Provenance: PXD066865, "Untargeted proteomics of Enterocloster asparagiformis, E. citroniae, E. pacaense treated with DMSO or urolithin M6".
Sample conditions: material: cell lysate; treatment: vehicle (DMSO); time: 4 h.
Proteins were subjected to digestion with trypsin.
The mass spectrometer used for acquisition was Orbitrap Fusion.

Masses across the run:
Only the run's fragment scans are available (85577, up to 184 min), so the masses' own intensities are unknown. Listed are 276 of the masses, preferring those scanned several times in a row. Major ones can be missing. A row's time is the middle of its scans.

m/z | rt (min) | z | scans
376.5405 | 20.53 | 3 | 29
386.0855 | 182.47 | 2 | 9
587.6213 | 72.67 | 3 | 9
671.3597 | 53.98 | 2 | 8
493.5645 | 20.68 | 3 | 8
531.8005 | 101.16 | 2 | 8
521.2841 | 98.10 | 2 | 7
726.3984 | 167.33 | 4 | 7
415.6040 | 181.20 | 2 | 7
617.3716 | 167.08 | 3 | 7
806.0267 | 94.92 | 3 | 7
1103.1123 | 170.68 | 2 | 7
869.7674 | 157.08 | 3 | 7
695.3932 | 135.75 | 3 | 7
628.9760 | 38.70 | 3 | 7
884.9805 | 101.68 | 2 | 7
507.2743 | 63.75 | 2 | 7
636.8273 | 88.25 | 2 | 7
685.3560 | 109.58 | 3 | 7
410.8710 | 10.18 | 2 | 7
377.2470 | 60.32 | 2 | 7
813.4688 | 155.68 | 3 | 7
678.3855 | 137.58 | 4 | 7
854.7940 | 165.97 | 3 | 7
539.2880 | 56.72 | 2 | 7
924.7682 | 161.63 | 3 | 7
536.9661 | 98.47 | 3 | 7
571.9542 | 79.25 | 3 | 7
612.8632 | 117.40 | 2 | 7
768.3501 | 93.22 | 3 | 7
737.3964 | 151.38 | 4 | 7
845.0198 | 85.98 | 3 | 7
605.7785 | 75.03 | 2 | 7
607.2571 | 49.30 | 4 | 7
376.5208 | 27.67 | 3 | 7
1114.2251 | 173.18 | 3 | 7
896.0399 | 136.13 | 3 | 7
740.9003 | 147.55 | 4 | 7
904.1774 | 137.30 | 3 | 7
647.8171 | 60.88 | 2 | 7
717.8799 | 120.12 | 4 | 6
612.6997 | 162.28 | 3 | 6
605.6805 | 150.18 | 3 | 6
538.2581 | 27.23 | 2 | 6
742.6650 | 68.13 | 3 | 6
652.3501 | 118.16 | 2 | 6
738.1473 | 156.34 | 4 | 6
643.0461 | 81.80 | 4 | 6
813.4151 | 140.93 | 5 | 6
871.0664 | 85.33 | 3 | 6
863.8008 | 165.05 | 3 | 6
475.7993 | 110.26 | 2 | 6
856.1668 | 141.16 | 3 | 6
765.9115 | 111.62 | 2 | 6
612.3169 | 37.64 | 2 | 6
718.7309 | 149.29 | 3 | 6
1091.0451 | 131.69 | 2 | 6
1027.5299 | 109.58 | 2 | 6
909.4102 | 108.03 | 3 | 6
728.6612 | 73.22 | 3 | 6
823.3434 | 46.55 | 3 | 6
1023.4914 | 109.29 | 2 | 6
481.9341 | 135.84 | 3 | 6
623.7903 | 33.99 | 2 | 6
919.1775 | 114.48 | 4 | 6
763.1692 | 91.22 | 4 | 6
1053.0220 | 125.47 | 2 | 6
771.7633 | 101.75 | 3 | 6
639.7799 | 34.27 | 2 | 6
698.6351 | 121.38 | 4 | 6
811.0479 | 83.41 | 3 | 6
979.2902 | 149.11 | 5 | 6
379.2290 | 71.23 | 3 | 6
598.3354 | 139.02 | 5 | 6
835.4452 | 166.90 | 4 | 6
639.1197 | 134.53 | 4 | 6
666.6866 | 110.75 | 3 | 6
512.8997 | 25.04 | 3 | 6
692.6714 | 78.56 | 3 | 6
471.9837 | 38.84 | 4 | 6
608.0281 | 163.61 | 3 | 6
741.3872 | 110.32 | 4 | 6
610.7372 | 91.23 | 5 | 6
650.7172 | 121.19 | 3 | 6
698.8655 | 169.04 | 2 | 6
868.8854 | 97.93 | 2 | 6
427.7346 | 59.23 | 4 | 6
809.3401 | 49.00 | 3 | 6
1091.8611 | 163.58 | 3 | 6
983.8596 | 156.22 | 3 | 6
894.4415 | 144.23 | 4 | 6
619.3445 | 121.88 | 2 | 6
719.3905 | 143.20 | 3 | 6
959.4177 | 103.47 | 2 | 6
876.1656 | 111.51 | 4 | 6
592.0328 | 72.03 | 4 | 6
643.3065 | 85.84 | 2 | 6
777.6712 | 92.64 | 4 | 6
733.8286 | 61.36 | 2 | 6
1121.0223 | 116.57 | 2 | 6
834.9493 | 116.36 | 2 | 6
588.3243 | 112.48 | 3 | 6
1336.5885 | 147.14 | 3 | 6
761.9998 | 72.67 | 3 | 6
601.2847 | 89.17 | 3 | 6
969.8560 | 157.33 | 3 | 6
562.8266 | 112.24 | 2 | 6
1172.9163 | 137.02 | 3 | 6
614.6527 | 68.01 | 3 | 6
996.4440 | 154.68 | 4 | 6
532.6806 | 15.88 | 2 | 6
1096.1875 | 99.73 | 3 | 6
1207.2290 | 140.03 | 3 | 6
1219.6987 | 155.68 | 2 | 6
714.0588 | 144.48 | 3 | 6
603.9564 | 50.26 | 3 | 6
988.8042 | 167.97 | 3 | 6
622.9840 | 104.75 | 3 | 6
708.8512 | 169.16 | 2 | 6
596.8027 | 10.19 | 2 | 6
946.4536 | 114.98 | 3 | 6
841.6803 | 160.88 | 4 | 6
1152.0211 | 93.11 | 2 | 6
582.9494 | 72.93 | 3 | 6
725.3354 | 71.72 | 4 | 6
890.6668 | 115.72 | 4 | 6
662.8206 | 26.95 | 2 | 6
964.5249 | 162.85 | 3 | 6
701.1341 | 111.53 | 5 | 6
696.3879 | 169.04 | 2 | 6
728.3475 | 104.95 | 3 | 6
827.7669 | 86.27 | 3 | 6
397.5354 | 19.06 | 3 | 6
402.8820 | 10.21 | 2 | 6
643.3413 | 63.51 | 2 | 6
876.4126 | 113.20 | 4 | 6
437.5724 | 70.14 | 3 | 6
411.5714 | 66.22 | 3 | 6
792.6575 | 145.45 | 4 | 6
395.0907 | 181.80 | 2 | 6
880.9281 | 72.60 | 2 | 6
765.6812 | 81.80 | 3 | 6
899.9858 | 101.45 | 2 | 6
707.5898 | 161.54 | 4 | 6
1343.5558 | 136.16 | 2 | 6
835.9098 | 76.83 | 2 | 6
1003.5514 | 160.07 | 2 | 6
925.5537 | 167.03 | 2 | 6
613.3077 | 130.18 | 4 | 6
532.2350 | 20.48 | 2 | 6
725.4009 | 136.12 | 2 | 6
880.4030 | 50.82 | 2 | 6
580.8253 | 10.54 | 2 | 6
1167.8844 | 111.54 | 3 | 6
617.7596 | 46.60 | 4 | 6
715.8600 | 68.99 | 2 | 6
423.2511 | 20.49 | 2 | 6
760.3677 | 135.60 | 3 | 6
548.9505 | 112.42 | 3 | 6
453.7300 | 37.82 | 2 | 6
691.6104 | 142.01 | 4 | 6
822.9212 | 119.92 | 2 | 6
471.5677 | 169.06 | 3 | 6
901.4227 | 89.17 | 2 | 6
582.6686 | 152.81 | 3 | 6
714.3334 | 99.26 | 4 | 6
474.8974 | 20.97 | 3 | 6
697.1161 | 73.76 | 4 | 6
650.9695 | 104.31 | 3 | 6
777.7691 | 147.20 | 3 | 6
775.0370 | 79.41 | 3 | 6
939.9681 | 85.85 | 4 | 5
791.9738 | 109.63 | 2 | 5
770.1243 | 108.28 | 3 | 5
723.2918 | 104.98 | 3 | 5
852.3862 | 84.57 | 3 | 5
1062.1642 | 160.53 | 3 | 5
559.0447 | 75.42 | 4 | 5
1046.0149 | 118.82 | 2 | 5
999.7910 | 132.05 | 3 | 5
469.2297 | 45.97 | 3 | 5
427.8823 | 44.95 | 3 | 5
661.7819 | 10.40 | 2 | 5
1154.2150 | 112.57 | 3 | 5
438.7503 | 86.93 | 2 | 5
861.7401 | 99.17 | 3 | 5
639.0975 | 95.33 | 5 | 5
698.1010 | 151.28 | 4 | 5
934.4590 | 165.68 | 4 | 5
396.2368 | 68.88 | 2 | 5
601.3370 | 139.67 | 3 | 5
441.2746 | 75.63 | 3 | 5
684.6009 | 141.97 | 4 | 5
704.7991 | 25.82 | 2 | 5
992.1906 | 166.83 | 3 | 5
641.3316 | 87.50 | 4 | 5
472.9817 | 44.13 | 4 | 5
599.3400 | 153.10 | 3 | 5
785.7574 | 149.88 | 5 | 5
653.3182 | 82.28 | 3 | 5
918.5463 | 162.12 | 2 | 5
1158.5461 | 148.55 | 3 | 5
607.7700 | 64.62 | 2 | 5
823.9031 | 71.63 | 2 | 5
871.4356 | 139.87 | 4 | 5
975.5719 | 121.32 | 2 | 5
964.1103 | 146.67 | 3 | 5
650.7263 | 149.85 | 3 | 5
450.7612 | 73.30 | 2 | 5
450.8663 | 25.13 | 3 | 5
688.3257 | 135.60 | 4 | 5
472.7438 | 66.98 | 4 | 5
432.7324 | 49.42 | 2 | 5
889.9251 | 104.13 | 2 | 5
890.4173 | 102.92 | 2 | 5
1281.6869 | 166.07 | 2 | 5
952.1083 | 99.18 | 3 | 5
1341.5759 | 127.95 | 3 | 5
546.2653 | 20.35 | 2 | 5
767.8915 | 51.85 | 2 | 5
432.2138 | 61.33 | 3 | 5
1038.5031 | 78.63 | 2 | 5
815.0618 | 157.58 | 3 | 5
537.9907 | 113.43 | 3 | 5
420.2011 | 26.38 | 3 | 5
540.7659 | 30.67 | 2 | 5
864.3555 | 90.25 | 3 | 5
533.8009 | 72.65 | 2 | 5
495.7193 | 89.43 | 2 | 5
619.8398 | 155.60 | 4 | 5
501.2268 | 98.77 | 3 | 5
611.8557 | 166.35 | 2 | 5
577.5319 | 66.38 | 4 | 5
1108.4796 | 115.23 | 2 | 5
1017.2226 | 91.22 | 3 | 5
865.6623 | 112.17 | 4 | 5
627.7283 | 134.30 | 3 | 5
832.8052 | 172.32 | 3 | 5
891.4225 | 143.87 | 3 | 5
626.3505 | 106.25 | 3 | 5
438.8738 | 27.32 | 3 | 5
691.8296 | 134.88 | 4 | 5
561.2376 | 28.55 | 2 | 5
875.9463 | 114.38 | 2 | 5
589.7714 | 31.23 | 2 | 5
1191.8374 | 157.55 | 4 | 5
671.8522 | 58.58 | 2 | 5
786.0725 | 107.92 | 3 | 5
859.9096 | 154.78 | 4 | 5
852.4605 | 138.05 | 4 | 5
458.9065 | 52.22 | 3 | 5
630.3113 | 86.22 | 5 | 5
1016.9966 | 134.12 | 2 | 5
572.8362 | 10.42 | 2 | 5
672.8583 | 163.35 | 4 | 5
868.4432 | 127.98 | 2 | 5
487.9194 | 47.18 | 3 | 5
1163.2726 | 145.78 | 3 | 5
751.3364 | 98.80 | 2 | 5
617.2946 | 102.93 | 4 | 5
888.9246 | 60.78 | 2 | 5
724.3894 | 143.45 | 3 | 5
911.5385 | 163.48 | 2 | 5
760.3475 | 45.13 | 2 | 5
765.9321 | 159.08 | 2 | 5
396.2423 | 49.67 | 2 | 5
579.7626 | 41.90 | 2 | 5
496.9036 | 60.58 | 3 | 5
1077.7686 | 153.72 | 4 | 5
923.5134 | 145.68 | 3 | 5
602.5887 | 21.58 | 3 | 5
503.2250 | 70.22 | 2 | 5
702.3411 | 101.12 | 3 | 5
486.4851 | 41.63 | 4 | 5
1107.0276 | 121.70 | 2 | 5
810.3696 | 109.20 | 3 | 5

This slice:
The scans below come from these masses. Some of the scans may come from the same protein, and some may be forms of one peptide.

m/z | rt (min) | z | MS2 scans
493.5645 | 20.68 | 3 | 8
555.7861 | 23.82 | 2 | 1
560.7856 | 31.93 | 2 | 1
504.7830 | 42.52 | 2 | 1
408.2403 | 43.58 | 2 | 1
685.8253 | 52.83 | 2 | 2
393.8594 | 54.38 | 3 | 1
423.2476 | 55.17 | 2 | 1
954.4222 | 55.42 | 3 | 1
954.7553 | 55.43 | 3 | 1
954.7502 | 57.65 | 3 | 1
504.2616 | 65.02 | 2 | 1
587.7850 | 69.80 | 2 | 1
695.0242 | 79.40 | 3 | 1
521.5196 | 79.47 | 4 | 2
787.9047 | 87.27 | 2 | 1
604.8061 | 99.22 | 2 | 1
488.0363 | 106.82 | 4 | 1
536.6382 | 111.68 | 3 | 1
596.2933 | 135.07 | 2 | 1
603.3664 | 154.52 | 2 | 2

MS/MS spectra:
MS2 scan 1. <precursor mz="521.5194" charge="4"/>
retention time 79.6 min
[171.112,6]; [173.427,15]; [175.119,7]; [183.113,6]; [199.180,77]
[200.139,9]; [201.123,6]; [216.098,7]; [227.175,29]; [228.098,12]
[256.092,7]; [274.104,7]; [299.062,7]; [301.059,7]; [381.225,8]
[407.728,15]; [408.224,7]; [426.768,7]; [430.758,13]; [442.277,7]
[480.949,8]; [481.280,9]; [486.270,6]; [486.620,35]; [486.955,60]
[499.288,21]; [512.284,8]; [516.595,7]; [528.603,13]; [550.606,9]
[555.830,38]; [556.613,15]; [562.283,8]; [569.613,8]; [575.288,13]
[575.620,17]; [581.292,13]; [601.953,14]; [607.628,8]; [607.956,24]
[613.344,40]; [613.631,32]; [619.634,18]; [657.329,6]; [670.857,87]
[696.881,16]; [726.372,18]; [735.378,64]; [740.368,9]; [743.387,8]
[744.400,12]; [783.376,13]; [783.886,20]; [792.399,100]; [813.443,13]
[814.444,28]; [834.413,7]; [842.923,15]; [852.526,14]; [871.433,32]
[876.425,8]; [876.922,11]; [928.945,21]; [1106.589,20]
Interpreted peaks:
| m/z | ion |
|---|---|
| 175.119 | y1 +R |
| 442.277 | y4 +PGI |
| 381.225 | y6 2+ +YR |
| 430.758 | y7 2+ +V |
| 499.288 | y8 2+ +H |
| 555.830 | y9 2+ +L |
| 613.344 | y10 2+ +D |
| 670.857 | y11 2+ +D |
| 735.378 | y12 2+ +E |
| 792.399 | y13 2+ +N |
| 528.603 | y13 3+ |
| 842.923 | y14 2+ +T |
| 562.283 | y14 3+ |
| 871.433 | y15 2+ +G |
| 581.292 | y15 3+ |
| 928.945 | y16 2+ +D |
| 619.634 | y16 3+ |
| 657.329 | y17 3+ +L |
| 227.175 | b2 +IL |
| 726.372 | y12-H2O 2+ |
| 783.886 | y13-NH3 2+ |
| 834.413 | y14-NH3 2+ |
| 199.180 | a2 |
| 171.112 | int GI |
| 216.098 | int TN |
| 256.092 | int DGT-H2O |
| 274.104 | int DGT |
Proposed sequence: ILDGTNEDDLHVYRPGIR
ID confidence: firm
Other contenders: none

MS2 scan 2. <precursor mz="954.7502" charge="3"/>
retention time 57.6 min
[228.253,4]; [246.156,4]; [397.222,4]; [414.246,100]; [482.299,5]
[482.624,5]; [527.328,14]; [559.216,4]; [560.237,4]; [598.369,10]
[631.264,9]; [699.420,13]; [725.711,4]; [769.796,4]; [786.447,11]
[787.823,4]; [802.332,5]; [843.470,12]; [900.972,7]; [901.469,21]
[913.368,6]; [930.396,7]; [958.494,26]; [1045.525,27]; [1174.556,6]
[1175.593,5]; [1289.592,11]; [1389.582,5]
Interpreted peaks:
| m/z | ion |
|---|---|
| 246.156 | y2 +AR |
| 414.246 | y4 +PA |
| 527.328 | y5 +I |
| 598.369 | y6 +A |
| 699.420 | y7 +T |
| 786.447 | y8 +S |
| 843.470 | y9 +G |
| 958.494 | y10 +N(deam) |
| 1045.525 | y11 +S |
| 1174.556 | y12 +E |
| 1289.592 | y13 +D |
| 560.237 | b6 |
| 631.264 | b7 +A |
| 802.332 | b9 +GN |
| 930.396 | b10 +Q |
| 397.222 | y4-NH3 |
| 913.368 | b10-NH3 |
Proposed sequence: AASSDQAGNQSGNAENADESN(deam)GSTAIPAAR
ID confidence: firm
Other contenders: none

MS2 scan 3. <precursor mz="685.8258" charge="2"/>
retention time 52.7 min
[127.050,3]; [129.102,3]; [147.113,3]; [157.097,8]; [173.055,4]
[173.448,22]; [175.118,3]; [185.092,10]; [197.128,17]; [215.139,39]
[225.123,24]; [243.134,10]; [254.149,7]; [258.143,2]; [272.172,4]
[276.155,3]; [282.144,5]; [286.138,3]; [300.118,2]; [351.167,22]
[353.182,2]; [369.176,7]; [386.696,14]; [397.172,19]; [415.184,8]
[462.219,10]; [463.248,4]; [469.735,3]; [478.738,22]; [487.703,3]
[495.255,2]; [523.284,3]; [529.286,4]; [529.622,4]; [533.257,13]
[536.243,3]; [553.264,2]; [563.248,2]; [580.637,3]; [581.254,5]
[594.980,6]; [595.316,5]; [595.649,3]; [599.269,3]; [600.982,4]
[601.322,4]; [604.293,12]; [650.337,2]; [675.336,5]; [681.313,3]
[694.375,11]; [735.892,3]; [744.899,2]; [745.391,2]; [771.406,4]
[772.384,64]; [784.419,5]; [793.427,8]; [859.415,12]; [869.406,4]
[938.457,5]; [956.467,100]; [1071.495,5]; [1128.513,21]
Interpreted peaks:
| m/z | ion |
|---|---|
| 147.113 | y1 +K |
| 276.155 | y2 +E |
| 462.219 | y4 +GE |
| 533.257 | y5 +A |
| 604.293 | y6 +A |
| 675.336 | y7 +A |
| 772.384 | y8 +P |
| 386.696 | y8 2+ |
| 859.415 | y9 +S |
| 956.467 | y10 +P |
| 478.738 | y10 2+ |
| 1071.495 | y11 +D |
| 1128.513 | y12 +G |
| 243.134 | b2 +EL |
| 415.184 | b4 +GD |
| 599.269 | b6 +PS |
| 129.102 | y1-H2O |
| 258.143 | y2-H2O |
| 938.457 | y10-H2O |
| 469.735 | y10-H2O 2+ |
| 225.123 | b2-H2O |
| 282.144 | b3-H2O |
| 397.172 | b4-H2O |
| 581.254 | b6-H2O |
| 215.139 | a2 |
| 157.097 | int PS-CO |
| 173.055 | int GD |
| 185.092 | int PS |
| 286.138 | int LGD |
| 300.118 | int DPS |
| 353.182 | int PSPA |
| 495.255 | int PSPAAA |
Proposed sequence: ELGDPSPAAAGEEK
ID confidence: firm
Other contenders: none

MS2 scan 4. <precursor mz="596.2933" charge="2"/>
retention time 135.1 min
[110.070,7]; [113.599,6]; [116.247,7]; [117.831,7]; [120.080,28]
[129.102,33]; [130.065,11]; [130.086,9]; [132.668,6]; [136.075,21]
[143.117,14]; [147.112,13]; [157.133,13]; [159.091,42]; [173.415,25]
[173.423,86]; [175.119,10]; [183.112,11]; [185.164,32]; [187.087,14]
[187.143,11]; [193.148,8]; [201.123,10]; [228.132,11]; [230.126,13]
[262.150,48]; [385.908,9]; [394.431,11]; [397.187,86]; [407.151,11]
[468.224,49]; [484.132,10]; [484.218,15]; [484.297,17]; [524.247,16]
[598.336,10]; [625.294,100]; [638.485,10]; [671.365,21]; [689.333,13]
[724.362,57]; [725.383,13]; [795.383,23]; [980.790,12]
Interpreted peaks:
| m/z | ion |
|---|---|
| 175.119 | y1 +R |
| 262.150 | y2 +S |
| 524.247 | y4 +FD |
| 625.294 | y5 +T |
| 724.362 | y6 +V |
| 397.187 | b3 +(pyro)-QVW |
| 468.224 | b4 +A |
| 183.112 | a2 |
| 201.123 | int VT |
| 120.080 | immonium F |
| 159.091 | immonium W |
Proposed sequence: (pyro)-QVWAVTFDSR
ID confidence: firm
Other contenders: none

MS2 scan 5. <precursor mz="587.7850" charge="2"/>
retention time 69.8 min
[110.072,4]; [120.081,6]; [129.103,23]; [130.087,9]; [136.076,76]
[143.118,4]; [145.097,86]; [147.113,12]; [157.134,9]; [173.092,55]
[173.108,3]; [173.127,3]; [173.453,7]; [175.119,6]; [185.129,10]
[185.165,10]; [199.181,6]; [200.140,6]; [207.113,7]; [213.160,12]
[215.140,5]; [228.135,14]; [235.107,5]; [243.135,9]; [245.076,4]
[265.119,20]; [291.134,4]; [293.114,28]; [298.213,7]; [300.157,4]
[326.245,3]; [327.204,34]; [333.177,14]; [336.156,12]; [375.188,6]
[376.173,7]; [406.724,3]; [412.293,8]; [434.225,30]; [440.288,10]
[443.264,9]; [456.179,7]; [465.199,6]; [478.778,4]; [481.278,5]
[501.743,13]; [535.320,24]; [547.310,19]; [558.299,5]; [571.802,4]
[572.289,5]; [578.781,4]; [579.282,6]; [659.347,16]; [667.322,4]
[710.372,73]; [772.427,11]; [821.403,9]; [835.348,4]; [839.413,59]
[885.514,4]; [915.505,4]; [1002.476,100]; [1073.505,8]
Interpreted peaks:
| m/z | ion |
|---|---|
| 147.113 | y1 +K |
| 333.177 | y3 +GE |
| 434.225 | y4 +T |
| 547.310 | y5 +I |
| 710.372 | y6 +Y |
| 839.413 | y7 +E |
| 1002.476 | y8 +Y |
| 501.743 | y8 2+ |
| 173.092 | b2 +TA |
| 336.156 | b3 +Y |
| 465.199 | b4 +E |
| 129.103 | y1-H2O |
| 130.087 | y1-NH3 |
| 821.403 | y7-H2O |
| 145.097 | a2 |
| 578.781 | precursor-H2O 2+ |
| 207.113 | int AY-CO |
| 215.140 | int IT |
| 235.107 | int AY |
| 265.119 | int YE-CO |
| 293.114 | int YE |
| 456.179 | int YEY |
| 136.076 | immonium Y |
| 579.282 | precursor-H2O 2+ 13C |
Proposed sequence: TAYEYITGEK
ID confidence: firm
Other contenders: none

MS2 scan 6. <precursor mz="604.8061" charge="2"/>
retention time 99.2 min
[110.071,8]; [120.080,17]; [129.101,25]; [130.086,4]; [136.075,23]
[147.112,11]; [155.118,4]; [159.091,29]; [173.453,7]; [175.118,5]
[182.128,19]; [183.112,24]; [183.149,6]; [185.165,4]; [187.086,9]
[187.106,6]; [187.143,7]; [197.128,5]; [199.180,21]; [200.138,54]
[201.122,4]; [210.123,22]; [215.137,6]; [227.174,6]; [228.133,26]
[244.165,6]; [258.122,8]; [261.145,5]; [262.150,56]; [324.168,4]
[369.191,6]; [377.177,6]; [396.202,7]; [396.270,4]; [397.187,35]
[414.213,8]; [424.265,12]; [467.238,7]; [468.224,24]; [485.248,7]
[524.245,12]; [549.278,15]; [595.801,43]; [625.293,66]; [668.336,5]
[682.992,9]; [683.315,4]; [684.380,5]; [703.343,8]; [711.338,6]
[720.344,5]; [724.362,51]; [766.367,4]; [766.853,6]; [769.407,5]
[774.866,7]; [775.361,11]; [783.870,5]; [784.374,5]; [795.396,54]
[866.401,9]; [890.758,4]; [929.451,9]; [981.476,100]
Against scan 4, this peptide measures about 17.03 Da heavier. Recurring here: that scan's y1, y2, y4, y5 and y6. Shifted by that mass: that scan's b3 to 414.213, b4 to 485.248.
Interpreted peaks:
| m/z | ion |
|---|---|
| 175.118 | y1 +R |
| 262.150 | y2 +S |
| 377.177 | y3 +D |
| 524.245 | y4 +F |
| 625.293 | y5 +T |
| 724.362 | y6 +V |
| 795.396 | y7 +A |
| 981.476 | y8 +W |
| 228.133 | b2 +QV |
| 414.213 | b3 +W |
| 485.248 | b4 +A |
| 210.123 | b2-H2O |
| 396.202 | b3-H2O |
| 397.187 | b3-NH3 |
| 467.238 | b4-H2O |
| 468.224 | b4-NH3 |
| 668.336 | b6-NH3 |
| 929.451 | b8-H2O |
| 200.138 | a2 |
| 595.801 | precursor-H2O 2+ |
| 183.112 | int VT-H2O |
| 201.122 | int VT |
| 258.122 | int WA |
| 120.080 | immonium F |
| 159.091 | immonium W |
Proposed sequence: QVWAVTFDSR
ID confidence: firm
Other contenders: none

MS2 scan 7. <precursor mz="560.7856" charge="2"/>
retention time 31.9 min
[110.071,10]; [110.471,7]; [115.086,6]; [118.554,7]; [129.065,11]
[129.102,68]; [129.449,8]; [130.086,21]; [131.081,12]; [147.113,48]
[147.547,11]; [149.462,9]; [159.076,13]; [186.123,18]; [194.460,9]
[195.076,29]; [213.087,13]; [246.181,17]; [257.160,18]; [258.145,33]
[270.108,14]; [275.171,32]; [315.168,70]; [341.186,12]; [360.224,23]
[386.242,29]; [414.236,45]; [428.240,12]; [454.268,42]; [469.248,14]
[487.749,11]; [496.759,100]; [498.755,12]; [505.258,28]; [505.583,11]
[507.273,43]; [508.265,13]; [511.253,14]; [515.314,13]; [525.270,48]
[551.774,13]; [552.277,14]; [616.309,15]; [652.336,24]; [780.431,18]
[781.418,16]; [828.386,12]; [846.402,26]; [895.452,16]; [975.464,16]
Interpreted peaks:
| m/z | ion |
|---|---|
| 147.113 | y1 +K |
| 275.171 | y2 +Q |
| 505.258 | y4 +TE |
| 652.336 | y5 +F |
| 780.431 | y6 +K |
| 895.452 | y7 +D |
| 496.759 | y8 2+ +P |
| 525.270 | y9 2+ +G |
| 129.065 | b2 +AG |
| 469.248 | b5 +PDK |
| 616.309 | b6 +F |
| 846.402 | b8 +TE |
| 129.102 | y1-H2O |
| 130.086 | y1-NH3 |
| 257.160 | y2-H2O |
| 258.145 | y2-NH3 |
| 975.464 | y8-NH3 |
| 487.749 | y8-H2O 2+ |
| 828.386 | b8-H2O |
| 551.774 | precursor-H2O 2+ |
| 552.277 | precursor-NH3 2+ |
| 213.087 | int PD |
| 270.108 | int GPD |
Proposed sequence: AGPDKFTEQK
ID confidence: firm
Other contenders: none

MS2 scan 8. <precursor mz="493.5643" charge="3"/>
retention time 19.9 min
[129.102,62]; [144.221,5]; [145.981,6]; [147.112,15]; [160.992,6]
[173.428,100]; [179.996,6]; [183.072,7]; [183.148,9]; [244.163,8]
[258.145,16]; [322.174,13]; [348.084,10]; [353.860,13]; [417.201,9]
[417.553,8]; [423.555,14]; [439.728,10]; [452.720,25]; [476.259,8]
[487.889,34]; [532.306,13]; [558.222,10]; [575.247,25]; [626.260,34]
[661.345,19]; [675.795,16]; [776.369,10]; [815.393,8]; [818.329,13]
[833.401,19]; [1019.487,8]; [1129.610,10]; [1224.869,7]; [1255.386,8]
Interpreted peaks: none made
Proposed sequence: unidentified

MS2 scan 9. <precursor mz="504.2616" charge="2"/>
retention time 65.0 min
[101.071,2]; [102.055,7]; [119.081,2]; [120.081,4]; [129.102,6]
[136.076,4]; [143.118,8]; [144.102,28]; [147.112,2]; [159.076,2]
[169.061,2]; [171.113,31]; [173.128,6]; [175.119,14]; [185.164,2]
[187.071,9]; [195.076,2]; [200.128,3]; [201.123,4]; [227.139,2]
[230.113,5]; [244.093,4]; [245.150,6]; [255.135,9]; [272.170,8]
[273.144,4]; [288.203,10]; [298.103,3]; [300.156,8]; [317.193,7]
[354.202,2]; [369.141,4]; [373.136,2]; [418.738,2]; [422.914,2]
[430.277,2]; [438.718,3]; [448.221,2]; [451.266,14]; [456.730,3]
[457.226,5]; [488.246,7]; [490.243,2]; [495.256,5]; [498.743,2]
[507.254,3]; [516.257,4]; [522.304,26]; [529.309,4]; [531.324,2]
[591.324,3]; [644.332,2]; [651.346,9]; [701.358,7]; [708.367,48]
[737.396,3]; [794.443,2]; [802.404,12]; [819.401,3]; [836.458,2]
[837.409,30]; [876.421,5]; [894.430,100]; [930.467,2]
Interpreted peaks:
| m/z | ion |
|---|---|
| 175.119 | y1 +R |
| 288.203 | y2 +L |
| 451.266 | y3 +Y |
| 522.304 | y4 +A |
| 651.346 | y5 +E |
| 708.367 | y6 +G |
| 837.409 | y7 +E |
| 894.430 | y8 +G |
| 171.113 | b2 +IG |
| 300.156 | b3 +E |
| 819.401 | y7-H2O |
| 876.421 | y8-H2O |
| 438.718 | y8-H2O 2+ |
| 143.118 | a2 |
| 495.256 | precursor-H2O 2+ |
| 159.076 | int GE-CO |
| 169.061 | int GE-H2O |
| 187.071 | int GE |
| 244.093 | int GEG |
| 373.136 | int GEGE |
| 102.055 | immonium E |
| 136.076 | immonium Y |
Proposed sequence: IGEGEAYLR
ID confidence: firm
Other contenders: none

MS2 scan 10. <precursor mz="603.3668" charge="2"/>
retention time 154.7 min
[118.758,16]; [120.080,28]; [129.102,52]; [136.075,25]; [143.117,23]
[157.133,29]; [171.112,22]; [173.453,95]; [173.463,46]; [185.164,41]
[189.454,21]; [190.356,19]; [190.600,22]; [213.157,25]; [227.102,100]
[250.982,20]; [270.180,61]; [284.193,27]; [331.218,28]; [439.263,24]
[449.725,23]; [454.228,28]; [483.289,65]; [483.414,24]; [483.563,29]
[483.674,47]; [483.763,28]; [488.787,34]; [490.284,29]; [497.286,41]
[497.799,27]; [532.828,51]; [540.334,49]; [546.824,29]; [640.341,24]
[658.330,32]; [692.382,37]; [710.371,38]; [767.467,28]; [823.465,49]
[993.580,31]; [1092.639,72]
Interpreted peaks: none made
Proposed sequence: unassigned

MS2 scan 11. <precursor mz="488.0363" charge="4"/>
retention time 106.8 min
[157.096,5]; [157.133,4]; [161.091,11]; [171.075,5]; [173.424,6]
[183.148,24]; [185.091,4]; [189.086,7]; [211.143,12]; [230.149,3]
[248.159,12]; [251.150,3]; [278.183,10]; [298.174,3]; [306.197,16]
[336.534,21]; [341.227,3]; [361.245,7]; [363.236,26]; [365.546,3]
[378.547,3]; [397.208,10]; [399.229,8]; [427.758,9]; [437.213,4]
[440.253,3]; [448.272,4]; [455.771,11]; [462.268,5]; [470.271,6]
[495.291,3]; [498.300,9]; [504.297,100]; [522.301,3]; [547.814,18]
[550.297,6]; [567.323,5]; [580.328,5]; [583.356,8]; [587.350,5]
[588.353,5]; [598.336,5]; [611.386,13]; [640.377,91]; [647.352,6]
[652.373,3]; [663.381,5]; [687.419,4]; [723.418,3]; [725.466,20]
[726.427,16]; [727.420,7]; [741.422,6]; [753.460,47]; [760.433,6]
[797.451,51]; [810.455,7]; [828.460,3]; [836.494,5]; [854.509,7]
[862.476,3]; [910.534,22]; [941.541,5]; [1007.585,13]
Interpreted peaks:
| m/z | ion |
|---|---|
| 248.159 | y2 +TK |
| 361.245 | y3 +I |
| 498.300 | y4 +H |
| 611.386 | y5 +L |
| 306.197 | y5 2+ |
| 797.451 | y7 +AD |
| 399.229 | y7 2+ |
| 910.534 | y8 +L |
| 455.771 | y8 2+ |
| 1007.585 | y9 +P |
| 504.297 | y9 2+ |
| 336.534 | y9 3+ |
| 547.814 | y10 2+ +S |
| 365.546 | y10 3+ |
| 598.336 | y11 2+ +T |
| 341.227 | b3 +ALR |
| 470.271 | b4 +E |
| 583.356 | b5 +L |
| 640.377 | b6 +G |
| 753.460 | b7 +I |
| 854.509 | b8 +T |
| 427.758 | b8 2+ |
| 941.541 | b9 +S |
| 230.149 | y2-H2O |
| 495.291 | y9-H2O 2+ |
| 836.494 | b8-H2O |
| 462.268 | b9-H2O 2+ |
| 157.133 | a2 |
| 725.466 | a7 |
| 157.096 | int SP-CO |
| 161.091 | int TS-CO |
| 171.075 | int TS-H2O |
| 183.148 | int PL-CO |
| 185.091 | int SP |
| 189.086 | int TS |
| 211.143 | int PL |
| 251.150 | int LH |
| 298.174 | int SPL |
| 397.208 | int PLAD |
| 437.213 | int ADLH |
| 647.352 | int PLADLH |
Proposed sequence: ALRELGITSPLADLHITK as its M+1 isotope
ID confidence: firm
Other contenders: none

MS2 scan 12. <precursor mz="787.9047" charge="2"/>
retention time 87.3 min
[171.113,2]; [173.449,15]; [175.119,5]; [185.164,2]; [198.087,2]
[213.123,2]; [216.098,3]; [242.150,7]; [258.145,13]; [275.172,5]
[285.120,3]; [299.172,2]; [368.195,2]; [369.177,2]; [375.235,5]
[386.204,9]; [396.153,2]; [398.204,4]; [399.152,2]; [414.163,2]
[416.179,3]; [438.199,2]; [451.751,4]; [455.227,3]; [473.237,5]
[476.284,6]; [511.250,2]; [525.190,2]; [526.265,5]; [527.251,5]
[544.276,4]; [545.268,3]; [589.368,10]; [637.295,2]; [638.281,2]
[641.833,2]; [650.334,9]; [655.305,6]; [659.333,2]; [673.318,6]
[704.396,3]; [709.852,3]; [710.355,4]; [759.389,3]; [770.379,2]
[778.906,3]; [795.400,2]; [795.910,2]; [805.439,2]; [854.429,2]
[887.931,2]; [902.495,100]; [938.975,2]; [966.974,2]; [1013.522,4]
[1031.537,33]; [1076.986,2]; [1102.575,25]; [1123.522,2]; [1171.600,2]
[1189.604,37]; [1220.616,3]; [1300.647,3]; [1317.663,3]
Interpreted peaks:
| m/z | ion |
|---|---|
| 175.119 | y1 +R |
| 375.235 | y3 +SI |
| 476.284 | y4 +T |
| 589.368 | y5 +L |
| 704.396 | y6 +D |
| 805.439 | y7 +T |
| 902.495 | y8 +P |
| 451.751 | y8 2+ |
| 1031.537 | y9 +E |
| 1102.575 | y10 +A |
| 1189.604 | y11 +S |
| 1317.663 | y12 +Q |
| 659.333 | y12 2+ |
| 258.145 | b3 +SGL |
| 386.204 | b4 +Q |
| 473.237 | b5 +S |
| 544.276 | b6 +A |
| 673.318 | b7 +E |
| 770.379 | b8 +P |
| 1013.522 | y9-H2O |
| 1171.600 | y11-H2O |
| 1300.647 | y12-NH3 |
| 650.334 | y12-H2O 2+ |
| 368.195 | b4-H2O |
| 369.177 | b4-NH3 |
| 455.227 | b5-H2O |
| 526.265 | b6-H2O |
| 527.251 | b6-NH3 |
| 655.305 | b7-H2O |
| 778.906 | precursor-H2O 2+ |
| 171.113 | int GL |
| 198.087 | int QS-H2O |
| 216.098 | int QS |
| 242.150 | int LQ |
| 299.172 | int GLQ |
| 416.179 | int QSAE |
Proposed sequence: SGLQSAEPTDLTSIR
ID confidence: firm
Other contenders: none

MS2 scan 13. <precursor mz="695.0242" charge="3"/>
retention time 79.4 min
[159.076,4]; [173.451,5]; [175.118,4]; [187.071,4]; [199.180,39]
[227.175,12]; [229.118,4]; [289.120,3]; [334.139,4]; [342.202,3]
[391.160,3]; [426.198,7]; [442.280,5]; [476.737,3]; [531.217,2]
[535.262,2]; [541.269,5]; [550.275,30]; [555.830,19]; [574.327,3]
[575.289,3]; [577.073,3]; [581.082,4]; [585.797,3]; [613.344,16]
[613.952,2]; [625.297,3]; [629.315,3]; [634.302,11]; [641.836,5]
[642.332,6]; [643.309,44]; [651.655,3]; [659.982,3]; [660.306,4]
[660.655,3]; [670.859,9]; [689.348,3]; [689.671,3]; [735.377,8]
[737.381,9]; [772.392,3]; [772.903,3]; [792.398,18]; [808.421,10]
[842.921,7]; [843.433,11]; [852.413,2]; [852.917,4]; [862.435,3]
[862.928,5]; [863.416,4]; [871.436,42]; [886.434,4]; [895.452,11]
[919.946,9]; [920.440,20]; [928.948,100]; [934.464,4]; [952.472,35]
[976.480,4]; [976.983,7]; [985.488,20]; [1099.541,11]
Same neutral mass as scan 1, in a different charge state and at about the same time. The peaks in common include scan 1's y9 2+, y10 2+, y11 2+, y12 2+, y13 2+, y14 2+, y15 2+ and y16 2+.
Interpreted peaks:
| m/z | ion |
|---|---|
| 175.118 | y1 +R |
| 442.280 | y4 +PGI |
| 555.830 | y9 2+ |
| 613.344 | y10 2+ +D |
| 670.859 | y11 2+ +D |
| 735.377 | y12 2+ +E |
| 792.398 | y13 2+ +N |
| 842.921 | y14 2+ +T |
| 871.436 | y15 2+ +G |
| 928.948 | y16 2+ +D |
| 985.488 | y17 2+ +L |
| 227.175 | b2 +IL |
| 342.202 | b3 +D |
| 862.435 | y15-H2O 2+ |
| 862.928 | y15-NH3 2+ |
| 919.946 | y16-H2O 2+ |
| 920.440 | y16-NH3 2+ |
| 976.480 | y17-H2O 2+ |
| 976.983 | y17-NH3 2+ |
| 199.180 | a2 |
| 689.348 | precursor-NH3 3+ |
| 159.076 | int GT |
| 229.118 | int LD |
Proposed sequence: ILDGTNEDDLHVYRPGIR
ID confidence: firm
Other contenders: none

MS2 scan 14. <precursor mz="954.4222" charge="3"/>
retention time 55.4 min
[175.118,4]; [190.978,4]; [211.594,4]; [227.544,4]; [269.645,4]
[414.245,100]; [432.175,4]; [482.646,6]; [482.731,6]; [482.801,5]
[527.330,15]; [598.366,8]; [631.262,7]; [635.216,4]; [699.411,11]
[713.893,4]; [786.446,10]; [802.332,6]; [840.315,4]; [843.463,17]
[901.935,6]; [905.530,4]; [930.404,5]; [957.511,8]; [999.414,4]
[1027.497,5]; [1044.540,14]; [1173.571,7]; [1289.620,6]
Compared with scan 2, this peptide measures about 0.98 Da lighter. The peaks in common include scan 2's b9, b10, y4, y5, y6, y7, y8 and y9. Shifted by that mass: that scan's y10 to 957.511, y11 to 1044.540, y12 to 1173.571.
Interpreted peaks:
| m/z | ion |
|---|---|
| 175.118 | y1 +R |
| 414.245 | y4 +PAA |
| 527.330 | y5 +I |
| 598.366 | y6 +A |
| 699.411 | y7 +T |
| 786.446 | y8 +S |
| 843.463 | y9 +G |
| 957.511 | y10 +N |
| 1044.540 | y11 +S |
| 1173.571 | y12 +E |
| 432.175 | b5 |
| 631.262 | b7 +QA |
| 802.332 | b9 +GN |
| 930.404 | b10 +Q |
| 999.414 | b11-H2O |
Proposed sequence: AASSDQAGNQSGNAENADESNGSTAIPAAR
ID confidence: good
Other contenders: none

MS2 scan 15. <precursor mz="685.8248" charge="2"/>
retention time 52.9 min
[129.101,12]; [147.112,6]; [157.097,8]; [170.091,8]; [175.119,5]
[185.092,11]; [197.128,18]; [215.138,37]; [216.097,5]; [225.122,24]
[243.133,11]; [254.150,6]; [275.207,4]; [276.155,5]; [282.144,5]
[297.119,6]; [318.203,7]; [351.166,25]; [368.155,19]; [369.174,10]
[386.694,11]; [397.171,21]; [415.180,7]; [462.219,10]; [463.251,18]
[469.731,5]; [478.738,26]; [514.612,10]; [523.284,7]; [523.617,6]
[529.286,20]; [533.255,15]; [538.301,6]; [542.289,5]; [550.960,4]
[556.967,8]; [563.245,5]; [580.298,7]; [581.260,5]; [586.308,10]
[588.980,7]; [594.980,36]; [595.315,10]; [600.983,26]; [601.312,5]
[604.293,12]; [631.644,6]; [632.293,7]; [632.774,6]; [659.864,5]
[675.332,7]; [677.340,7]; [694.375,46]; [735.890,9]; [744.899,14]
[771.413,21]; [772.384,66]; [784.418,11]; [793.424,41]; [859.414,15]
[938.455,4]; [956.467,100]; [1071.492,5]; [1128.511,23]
The same precursor as scan 3 and at about the same time. Shared peaks include scan 3's y7, y8, y8 2+, y9, y10, y10 2+, y11 and y12.
Interpreted peaks:
| m/z | ion |
|---|---|
| 147.112 | y1 +K |
| 276.155 | y2 +E |
| 462.219 | y4 +GE |
| 533.255 | y5 +A |
| 604.293 | y6 +A |
| 675.332 | y7 +A |
| 772.384 | y8 +P |
| 386.694 | y8 2+ |
| 859.414 | y9 +S |
| 956.467 | y10 +P |
| 478.738 | y10 2+ |
| 1071.492 | y11 +D |
| 1128.511 | y12 +G |
| 243.133 | b2 +EL |
| 415.180 | b4 +GD |
| 129.101 | y1-H2O |
| 938.455 | y10-H2O |
| 469.731 | y10-H2O 2+ |
| 225.122 | b2-H2O |
| 282.144 | b3-H2O |
| 397.171 | b4-H2O |
| 581.260 | b6-H2O |
| 215.138 | a2 |
| 157.097 | int PS-CO |
| 185.092 | int PS |
Proposed sequence: ELGDPSPAAAGEEK
ID confidence: firm
Other contenders: none

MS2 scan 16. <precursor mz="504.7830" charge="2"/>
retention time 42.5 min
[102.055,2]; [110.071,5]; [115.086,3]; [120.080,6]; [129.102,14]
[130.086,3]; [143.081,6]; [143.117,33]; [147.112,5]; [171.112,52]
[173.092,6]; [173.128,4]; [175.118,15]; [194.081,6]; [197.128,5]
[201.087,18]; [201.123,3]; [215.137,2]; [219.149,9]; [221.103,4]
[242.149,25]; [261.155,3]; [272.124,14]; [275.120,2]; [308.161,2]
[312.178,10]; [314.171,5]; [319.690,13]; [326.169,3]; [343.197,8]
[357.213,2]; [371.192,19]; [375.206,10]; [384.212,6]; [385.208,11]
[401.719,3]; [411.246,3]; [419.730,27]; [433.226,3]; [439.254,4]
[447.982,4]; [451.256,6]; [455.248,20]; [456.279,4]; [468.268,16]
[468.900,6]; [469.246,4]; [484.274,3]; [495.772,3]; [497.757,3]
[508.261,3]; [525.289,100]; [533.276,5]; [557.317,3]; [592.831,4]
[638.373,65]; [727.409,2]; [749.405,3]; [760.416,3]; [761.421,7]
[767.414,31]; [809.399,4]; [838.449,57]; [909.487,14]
Interpreted peaks:
| m/z | ion |
|---|---|
| 175.118 | y1 +R |
| 312.178 | y2 +H |
| 411.246 | y3 +V |
| 468.268 | y4 +G |
| 525.289 | y5 +G |
| 638.373 | y6 +L |
| 319.690 | y6 2+ |
| 767.414 | y7 +E |
| 384.212 | y7 2+ |
| 838.449 | y8 +A |
| 419.730 | y8 2+ |
| 909.487 | y9 +A |
| 455.248 | y9 2+ |
| 171.112 | b2 +VA |
| 242.149 | b3 +A |
| 371.192 | b4 +E |
| 484.274 | b5 +L |
| 508.261 | y5-NH3 |
| 749.405 | y7-H2O |
| 375.206 | y7-H2O 2+ |
| 143.117 | a2 |
| 343.197 | a4 |
| 456.279 | a5 |
| 495.772 | precursor-H2O 2+ |
| 115.086 | int AA-CO |
| 143.081 | int AA |
| 173.092 | int AE-CO |
| 201.087 | int AE |
| 272.124 | int AAE |
| 314.171 | int AEL |
| 385.208 | int AAEL |
| 102.055 | immonium E |
| 110.071 | immonium H |
Proposed sequence: VAAELGGVHR
ID confidence: firm
Other contenders: none

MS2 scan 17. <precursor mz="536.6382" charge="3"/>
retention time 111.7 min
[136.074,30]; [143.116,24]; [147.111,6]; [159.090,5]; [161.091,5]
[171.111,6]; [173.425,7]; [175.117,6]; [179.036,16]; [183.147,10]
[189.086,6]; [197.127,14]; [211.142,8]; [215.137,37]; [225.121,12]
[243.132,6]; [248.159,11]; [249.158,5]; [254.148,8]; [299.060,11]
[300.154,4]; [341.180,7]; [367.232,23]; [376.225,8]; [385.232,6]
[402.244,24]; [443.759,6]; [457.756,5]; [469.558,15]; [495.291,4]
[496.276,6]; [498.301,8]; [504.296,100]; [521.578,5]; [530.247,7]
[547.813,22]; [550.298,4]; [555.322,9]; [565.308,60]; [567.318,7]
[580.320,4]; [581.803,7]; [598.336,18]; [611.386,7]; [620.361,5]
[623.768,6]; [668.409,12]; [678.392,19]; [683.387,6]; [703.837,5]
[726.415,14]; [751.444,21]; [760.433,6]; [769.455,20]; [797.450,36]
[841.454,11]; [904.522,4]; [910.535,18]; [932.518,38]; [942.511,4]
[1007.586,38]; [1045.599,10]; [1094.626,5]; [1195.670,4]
Interpreted peaks:
| m/z | ion |
|---|---|
| 147.111 | y1 +K |
| 248.159 | y2 +T |
| 498.301 | y4 +HI |
| 611.386 | y5 +L |
| 726.415 | y6 +D |
| 797.450 | y7 +A |
| 910.535 | y8 +L |
| 1007.586 | y9 +P |
| 504.296 | y9 2+ |
| 1094.626 | y10 +S |
| 547.813 | y10 2+ |
| 1195.670 | y11 +T |
| 598.336 | y11 2+ |
| 683.387 | y13 2+ +GI |
| 243.132 | b2 +EL |
| 300.154 | b3 +G |
| 495.291 | y9-H2O 2+ |
| 225.121 | b2-H2O |
| 496.276 | b5-H2O |
| 215.137 | a2 |
| 143.116 | int LG-CO |
| 161.091 | int TS-CO |
| 171.111 | int LG |
| 183.147 | int PL-CO |
| 189.086 | int TS |
| 211.142 | int PL |
Proposed sequence: ELGITSPLADLHITK
ID confidence: firm
Other contenders: none

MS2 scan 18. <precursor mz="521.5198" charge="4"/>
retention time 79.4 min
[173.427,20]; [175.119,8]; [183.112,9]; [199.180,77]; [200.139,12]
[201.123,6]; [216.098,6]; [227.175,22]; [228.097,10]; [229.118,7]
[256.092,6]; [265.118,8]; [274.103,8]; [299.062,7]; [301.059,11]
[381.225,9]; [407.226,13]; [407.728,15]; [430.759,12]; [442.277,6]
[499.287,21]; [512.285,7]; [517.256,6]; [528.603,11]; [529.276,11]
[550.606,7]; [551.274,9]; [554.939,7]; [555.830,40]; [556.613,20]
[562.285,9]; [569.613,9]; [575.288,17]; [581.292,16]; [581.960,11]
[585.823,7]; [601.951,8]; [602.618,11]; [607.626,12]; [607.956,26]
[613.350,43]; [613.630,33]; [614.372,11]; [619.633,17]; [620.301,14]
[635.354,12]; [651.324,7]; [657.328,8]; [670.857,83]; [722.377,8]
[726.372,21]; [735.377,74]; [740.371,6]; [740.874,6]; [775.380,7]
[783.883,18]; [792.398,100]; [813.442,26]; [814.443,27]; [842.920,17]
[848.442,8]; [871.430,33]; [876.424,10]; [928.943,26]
The same neutral mass as scan 13, in a different charge state and at about the same time. The peaks in common include that scan's y4, y9 2+, y11 2+, y12 2+, y13 2+, y14 2+, y15 2+ and y16 2+.
Interpreted peaks:
| m/z | ion |
|---|---|
| 175.119 | y1 +R |
| 442.277 | y4 +PGI |
| 381.225 | y6 2+ +YR |
| 430.759 | y7 2+ +V |
| 499.287 | y8 2+ +H |
| 555.830 | y9 2+ +L |
| 670.857 | y11 2+ +DD |
| 735.377 | y12 2+ +E |
| 792.398 | y13 2+ +N |
| 528.603 | y13 3+ |
| 842.920 | y14 2+ +T |
| 562.285 | y14 3+ |
| 871.430 | y15 2+ +G |
| 581.292 | y15 3+ |
| 928.943 | y16 2+ +D |
| 619.633 | y16 3+ |
| 657.328 | y17 3+ +L |
| 227.175 | b2 +IL |
| 726.372 | y12-H2O 2+ |
| 783.883 | y13-NH3 2+ |
| 199.180 | a2 |
| 201.123 | int LD-CO |
| 216.098 | int TN |
| 229.118 | int LD |
| 256.092 | int DGT-H2O |
| 274.103 | int DGT |
Proposed sequence: ILDGTNEDDLHVYRPGIR
ID confidence: firm
Other contenders: none

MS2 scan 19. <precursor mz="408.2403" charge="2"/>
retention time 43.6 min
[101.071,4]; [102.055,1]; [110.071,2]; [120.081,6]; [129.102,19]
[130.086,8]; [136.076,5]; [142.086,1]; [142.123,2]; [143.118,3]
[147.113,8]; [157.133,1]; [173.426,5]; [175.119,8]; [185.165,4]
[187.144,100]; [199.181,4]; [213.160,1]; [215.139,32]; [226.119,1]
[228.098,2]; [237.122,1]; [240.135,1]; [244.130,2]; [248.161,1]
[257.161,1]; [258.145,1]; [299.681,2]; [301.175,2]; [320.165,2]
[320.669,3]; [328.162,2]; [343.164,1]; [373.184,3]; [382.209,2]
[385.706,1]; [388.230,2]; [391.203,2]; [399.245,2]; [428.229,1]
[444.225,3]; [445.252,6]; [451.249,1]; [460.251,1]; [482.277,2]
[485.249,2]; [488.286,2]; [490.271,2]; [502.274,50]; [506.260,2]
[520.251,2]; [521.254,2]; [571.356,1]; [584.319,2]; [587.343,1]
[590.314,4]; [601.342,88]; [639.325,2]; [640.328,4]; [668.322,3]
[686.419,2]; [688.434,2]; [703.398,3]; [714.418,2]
Interpreted peaks:
| m/z | ion |
|---|---|
| 175.119 | y1 +R |
| 388.230 | y3 +NV |
| 445.252 | y4 +G |
| 502.274 | y5 +G |
| 601.342 | y6 +V |
| 301.175 | y6 2+ |
| 215.139 | b2 +TL |
| 257.161 | y2-NH3 |
| 428.229 | y4-NH3 |
| 485.249 | y5-NH3 |
| 584.319 | y6-NH3 |
| 187.144 | a2 |
| 185.165 | int LV-CO |
| 213.160 | int LV |
| 328.162 | int VGGN |
Proposed sequence: TLVGGNVR
ID confidence: firm
Other contenders: none

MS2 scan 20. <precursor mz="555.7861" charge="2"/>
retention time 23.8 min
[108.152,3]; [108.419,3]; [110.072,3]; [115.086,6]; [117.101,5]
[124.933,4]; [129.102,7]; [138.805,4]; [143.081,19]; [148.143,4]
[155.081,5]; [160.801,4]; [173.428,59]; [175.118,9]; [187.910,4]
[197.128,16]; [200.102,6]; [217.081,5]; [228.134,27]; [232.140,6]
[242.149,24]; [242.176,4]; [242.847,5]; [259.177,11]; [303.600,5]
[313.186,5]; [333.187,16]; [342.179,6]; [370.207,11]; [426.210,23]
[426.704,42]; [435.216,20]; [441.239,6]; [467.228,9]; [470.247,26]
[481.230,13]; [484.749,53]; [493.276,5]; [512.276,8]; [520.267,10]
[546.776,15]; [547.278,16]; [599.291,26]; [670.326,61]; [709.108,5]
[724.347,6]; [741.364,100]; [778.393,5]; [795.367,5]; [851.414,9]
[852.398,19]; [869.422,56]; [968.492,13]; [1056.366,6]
Interpreted peaks:
| m/z | ion |
|---|---|
| 175.118 | y1 +R |
| 232.140 | y2 +G |
| 333.187 | y3 +T |
| 470.247 | y4 +H |
| 599.291 | y5 +E |
| 670.326 | y6 +A |
| 741.364 | y7 +A |
| 869.422 | y8 +Q |
| 435.216 | y8 2+ |
| 968.492 | y9 +V |
| 484.749 | y9 2+ |
| 520.267 | y10 2+ +A |
| 143.081 | b2 +AA |
| 242.149 | b3 +V |
| 370.207 | b4 +Q |
| 441.239 | b5 +A |
| 512.276 | b6 +A |
| 778.393 | b8 +EH |
| 724.347 | y7-NH3 |
| 851.414 | y8-H2O |
| 852.398 | y8-NH3 |
| 426.210 | y8-H2O 2+ |
| 426.704 | y8-NH3 2+ |
| 115.086 | a2 |
| 546.776 | precursor-H2O 2+ |
| 547.278 | precursor-NH3 2+ |
| 200.102 | int QA |
| 228.134 | int VQ |
| 110.072 | immonium H |
Proposed sequence: AAVQAAEHTGR
ID confidence: firm
Other contenders: none

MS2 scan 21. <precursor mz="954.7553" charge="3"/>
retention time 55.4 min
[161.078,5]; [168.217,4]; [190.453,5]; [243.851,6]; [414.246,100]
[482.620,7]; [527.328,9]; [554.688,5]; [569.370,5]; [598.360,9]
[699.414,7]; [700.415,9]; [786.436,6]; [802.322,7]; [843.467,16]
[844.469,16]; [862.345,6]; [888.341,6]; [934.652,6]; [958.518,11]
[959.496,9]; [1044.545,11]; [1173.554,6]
Interpreted peaks:
| m/z | ion |
|---|---|
| 414.246 | y4 |
| 527.328 | y5 +I |
| 598.360 | y6 +A |
| 699.414 | y7 +T |
| 786.436 | y8 +S |
| 843.467 | y9 +G |
| 1044.545 | y11 +SN |
| 802.322 | b9 |
| 700.415 | y7 13C |
| 844.469 | y9 13C |
Proposed sequence: AASSDQAGNQSGNAENADESNGSTAIPAAR as its M+1 isotope
ID confidence: good
Other contenders: none

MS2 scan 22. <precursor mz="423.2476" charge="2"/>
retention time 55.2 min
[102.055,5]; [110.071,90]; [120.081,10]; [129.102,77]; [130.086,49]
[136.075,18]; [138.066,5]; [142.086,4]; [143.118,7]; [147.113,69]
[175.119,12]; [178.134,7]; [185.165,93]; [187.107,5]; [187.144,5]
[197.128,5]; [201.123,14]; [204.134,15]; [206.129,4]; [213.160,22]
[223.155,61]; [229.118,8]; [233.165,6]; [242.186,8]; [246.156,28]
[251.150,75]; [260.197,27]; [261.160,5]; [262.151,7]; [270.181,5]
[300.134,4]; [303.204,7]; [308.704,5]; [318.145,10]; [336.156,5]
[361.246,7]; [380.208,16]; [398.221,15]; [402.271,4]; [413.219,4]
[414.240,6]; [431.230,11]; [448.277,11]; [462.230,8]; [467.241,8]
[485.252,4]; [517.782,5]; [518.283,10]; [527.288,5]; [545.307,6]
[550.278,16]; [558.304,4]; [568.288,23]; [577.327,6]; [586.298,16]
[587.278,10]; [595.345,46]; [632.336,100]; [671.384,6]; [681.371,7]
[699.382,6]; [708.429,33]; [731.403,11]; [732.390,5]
Interpreted peaks:
| m/z | ion |
|---|---|
| 147.113 | y1 +K |
| 260.197 | y2 +L |
| 361.246 | y3 +T |
| 448.277 | y4 +S |
| 595.345 | y5 +F |
| 708.429 | y6 +L |
| 251.150 | b2 +HL |
| 398.221 | b3 +F |
| 485.252 | b4 +S |
| 586.298 | b5 +T |
| 699.382 | b6 +L |
| 129.102 | y1-H2O |
| 130.086 | y1-NH3 |
| 242.186 | y2-H2O |
| 380.208 | b3-H2O |
| 467.241 | b4-H2O |
| 568.288 | b5-H2O |
| 681.371 | b6-H2O |
| 223.155 | a2 |
| 558.304 | a5 |
| 671.384 | a6 |
| 414.240 | precursor-H2O 2+ |
| 233.165 | int LF-CO |
| 261.160 | int LF |
| 318.145 | int FST-H2O |
| 336.156 | int FST |
| 110.071 | immonium H |
| 120.081 | immonium F |
Proposed sequence: HLFSTLK
ID confidence: firm
Other contenders: none
Apparently also in the isolation window: LVGIAESR (2+), giving y1 175.119, b2 213.160, y2 262.151, b3 270.181, y4 462.230, y6 632.336, y7 731.403

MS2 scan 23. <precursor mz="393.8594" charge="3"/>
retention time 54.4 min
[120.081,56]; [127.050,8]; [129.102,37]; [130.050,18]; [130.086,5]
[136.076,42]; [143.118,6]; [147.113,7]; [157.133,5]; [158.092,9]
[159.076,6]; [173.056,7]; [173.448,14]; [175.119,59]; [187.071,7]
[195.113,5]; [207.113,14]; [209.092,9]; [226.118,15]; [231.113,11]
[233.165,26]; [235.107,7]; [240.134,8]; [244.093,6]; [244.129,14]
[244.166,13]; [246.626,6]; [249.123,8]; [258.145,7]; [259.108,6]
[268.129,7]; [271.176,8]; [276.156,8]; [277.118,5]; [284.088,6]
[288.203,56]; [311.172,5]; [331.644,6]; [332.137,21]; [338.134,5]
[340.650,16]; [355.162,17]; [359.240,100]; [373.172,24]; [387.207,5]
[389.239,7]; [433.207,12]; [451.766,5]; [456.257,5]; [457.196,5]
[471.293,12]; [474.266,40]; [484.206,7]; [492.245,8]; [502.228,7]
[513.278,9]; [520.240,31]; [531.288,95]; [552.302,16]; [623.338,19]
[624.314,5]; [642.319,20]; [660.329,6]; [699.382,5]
Interpreted peaks:
| m/z | ion |
|---|---|
| 175.119 | y1 +R |
| 288.203 | y2 +L |
| 359.240 | y3 +A |
| 474.266 | y4 +D |
| 531.288 | y5 +G |
| 660.329 | y6 +E |
| 244.129 | b2 +DK |
| 373.172 | b3 +E |
| 520.240 | b4 +F |
| 158.092 | y1-NH3 |
| 271.176 | y2-NH3 |
| 456.257 | y4-H2O |
| 513.278 | y5-H2O |
| 642.319 | y6-H2O |
| 226.118 | b2-H2O |
| 355.162 | b3-H2O |
| 502.228 | b4-H2O |
| 492.245 | a4 |
| 159.076 | int EG-CO |
| 173.056 | int GD |
| 187.071 | int EG |
| 240.134 | int KE-H2O |
| 244.093 | int GDA |
| 249.123 | int EF-CO |
| 258.145 | int KE |
| 259.108 | int EF-H2O |
| 277.118 | int EF |
| 120.081 | immonium F |
Proposed sequence: DKEFEGDALR
ID confidence: firm
Other contenders: none

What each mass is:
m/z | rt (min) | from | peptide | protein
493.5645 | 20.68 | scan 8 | unlabelled | -
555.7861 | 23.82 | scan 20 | AAVQAAEHTGR | TIGR00268 family protein (C0D7F5)
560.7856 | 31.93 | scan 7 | AGPDKFTEQK | Rubredoxin (C0D811)
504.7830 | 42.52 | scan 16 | VAAELGGVHR | TIGR00268 family protein (C0D7F5)
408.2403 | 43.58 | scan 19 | TLVGGNVR | TIGR00268 family protein (C0D7F5)
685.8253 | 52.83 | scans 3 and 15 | ELGDPSPAAAGEEK | Rubredoxin (C0D811)
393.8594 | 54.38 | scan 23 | DKEFEGDALR | Rubredoxin (C0D811)
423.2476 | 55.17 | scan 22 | HLFSTLK | TIGR00268 family protein (C0D7F5)
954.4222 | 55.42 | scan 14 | AASSDQAGNQSGNAENADESNGSTAIPAAR | Rubredoxin (C0D811)
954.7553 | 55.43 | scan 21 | AASSDQAGNQSGNAENADESNGSTAIPAAR as its M+1 isotope | Rubredoxin (C0D811)
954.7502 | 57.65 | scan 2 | AASSDQAGNQSGNAENADESN(deam)GSTAIPAAR | Rubredoxin (C0D811)
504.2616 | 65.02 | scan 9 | IGEGEAYLR | TIGR00268 family protein (C0D7F5)
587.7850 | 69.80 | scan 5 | TAYEYITGEK | Rubredoxin (C0D811)
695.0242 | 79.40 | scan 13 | ILDGTNEDDLHVYRPGIR | TIGR00268 family protein (C0D7F5)
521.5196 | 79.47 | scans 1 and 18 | ILDGTNEDDLHVYRPGIR | TIGR00268 family protein (C0D7F5)
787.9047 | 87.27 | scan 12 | SGLQSAEPTDLTSIR | TIGR00268 family protein (C0D7F5)
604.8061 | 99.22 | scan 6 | QVWAVTFDSR | TIGR00268 family protein (C0D7F5)
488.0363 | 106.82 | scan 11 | ALRELGITSPLADLHITK as its M+1 isotope | TIGR00268 family protein (C0D7F5)
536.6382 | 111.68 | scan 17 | ELGITSPLADLHITK | TIGR00268 family protein (C0D7F5)
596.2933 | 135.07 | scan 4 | (pyro)-QVWAVTFDSR | TIGR00268 family protein (C0D7F5)
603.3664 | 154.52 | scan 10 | unlabelled | -

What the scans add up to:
- Scans 1, 4, 6, 9, 11, 12, 13, 16, 17, 18, 19, 20 and 22: 10 peptides of TIGR00268 family protein (CLOSTASPAR_05202, C0D7F5, [Clostridium] asparagiforme). These scans cover residues 9-23, 54-74, 87-96, 122-128, 139-174 and 215-231 of its 291 residues.
- Scans 2, 3, 5, 7, 14, 15, 21 and 23: 5 peptides of Rubredoxin (CLOSTASPAR_05409, C0D811, [Clostridium] asparagiforme). These scans cover residues 313-322, 397-406, 461-504 and 529-538 of its 683 residues.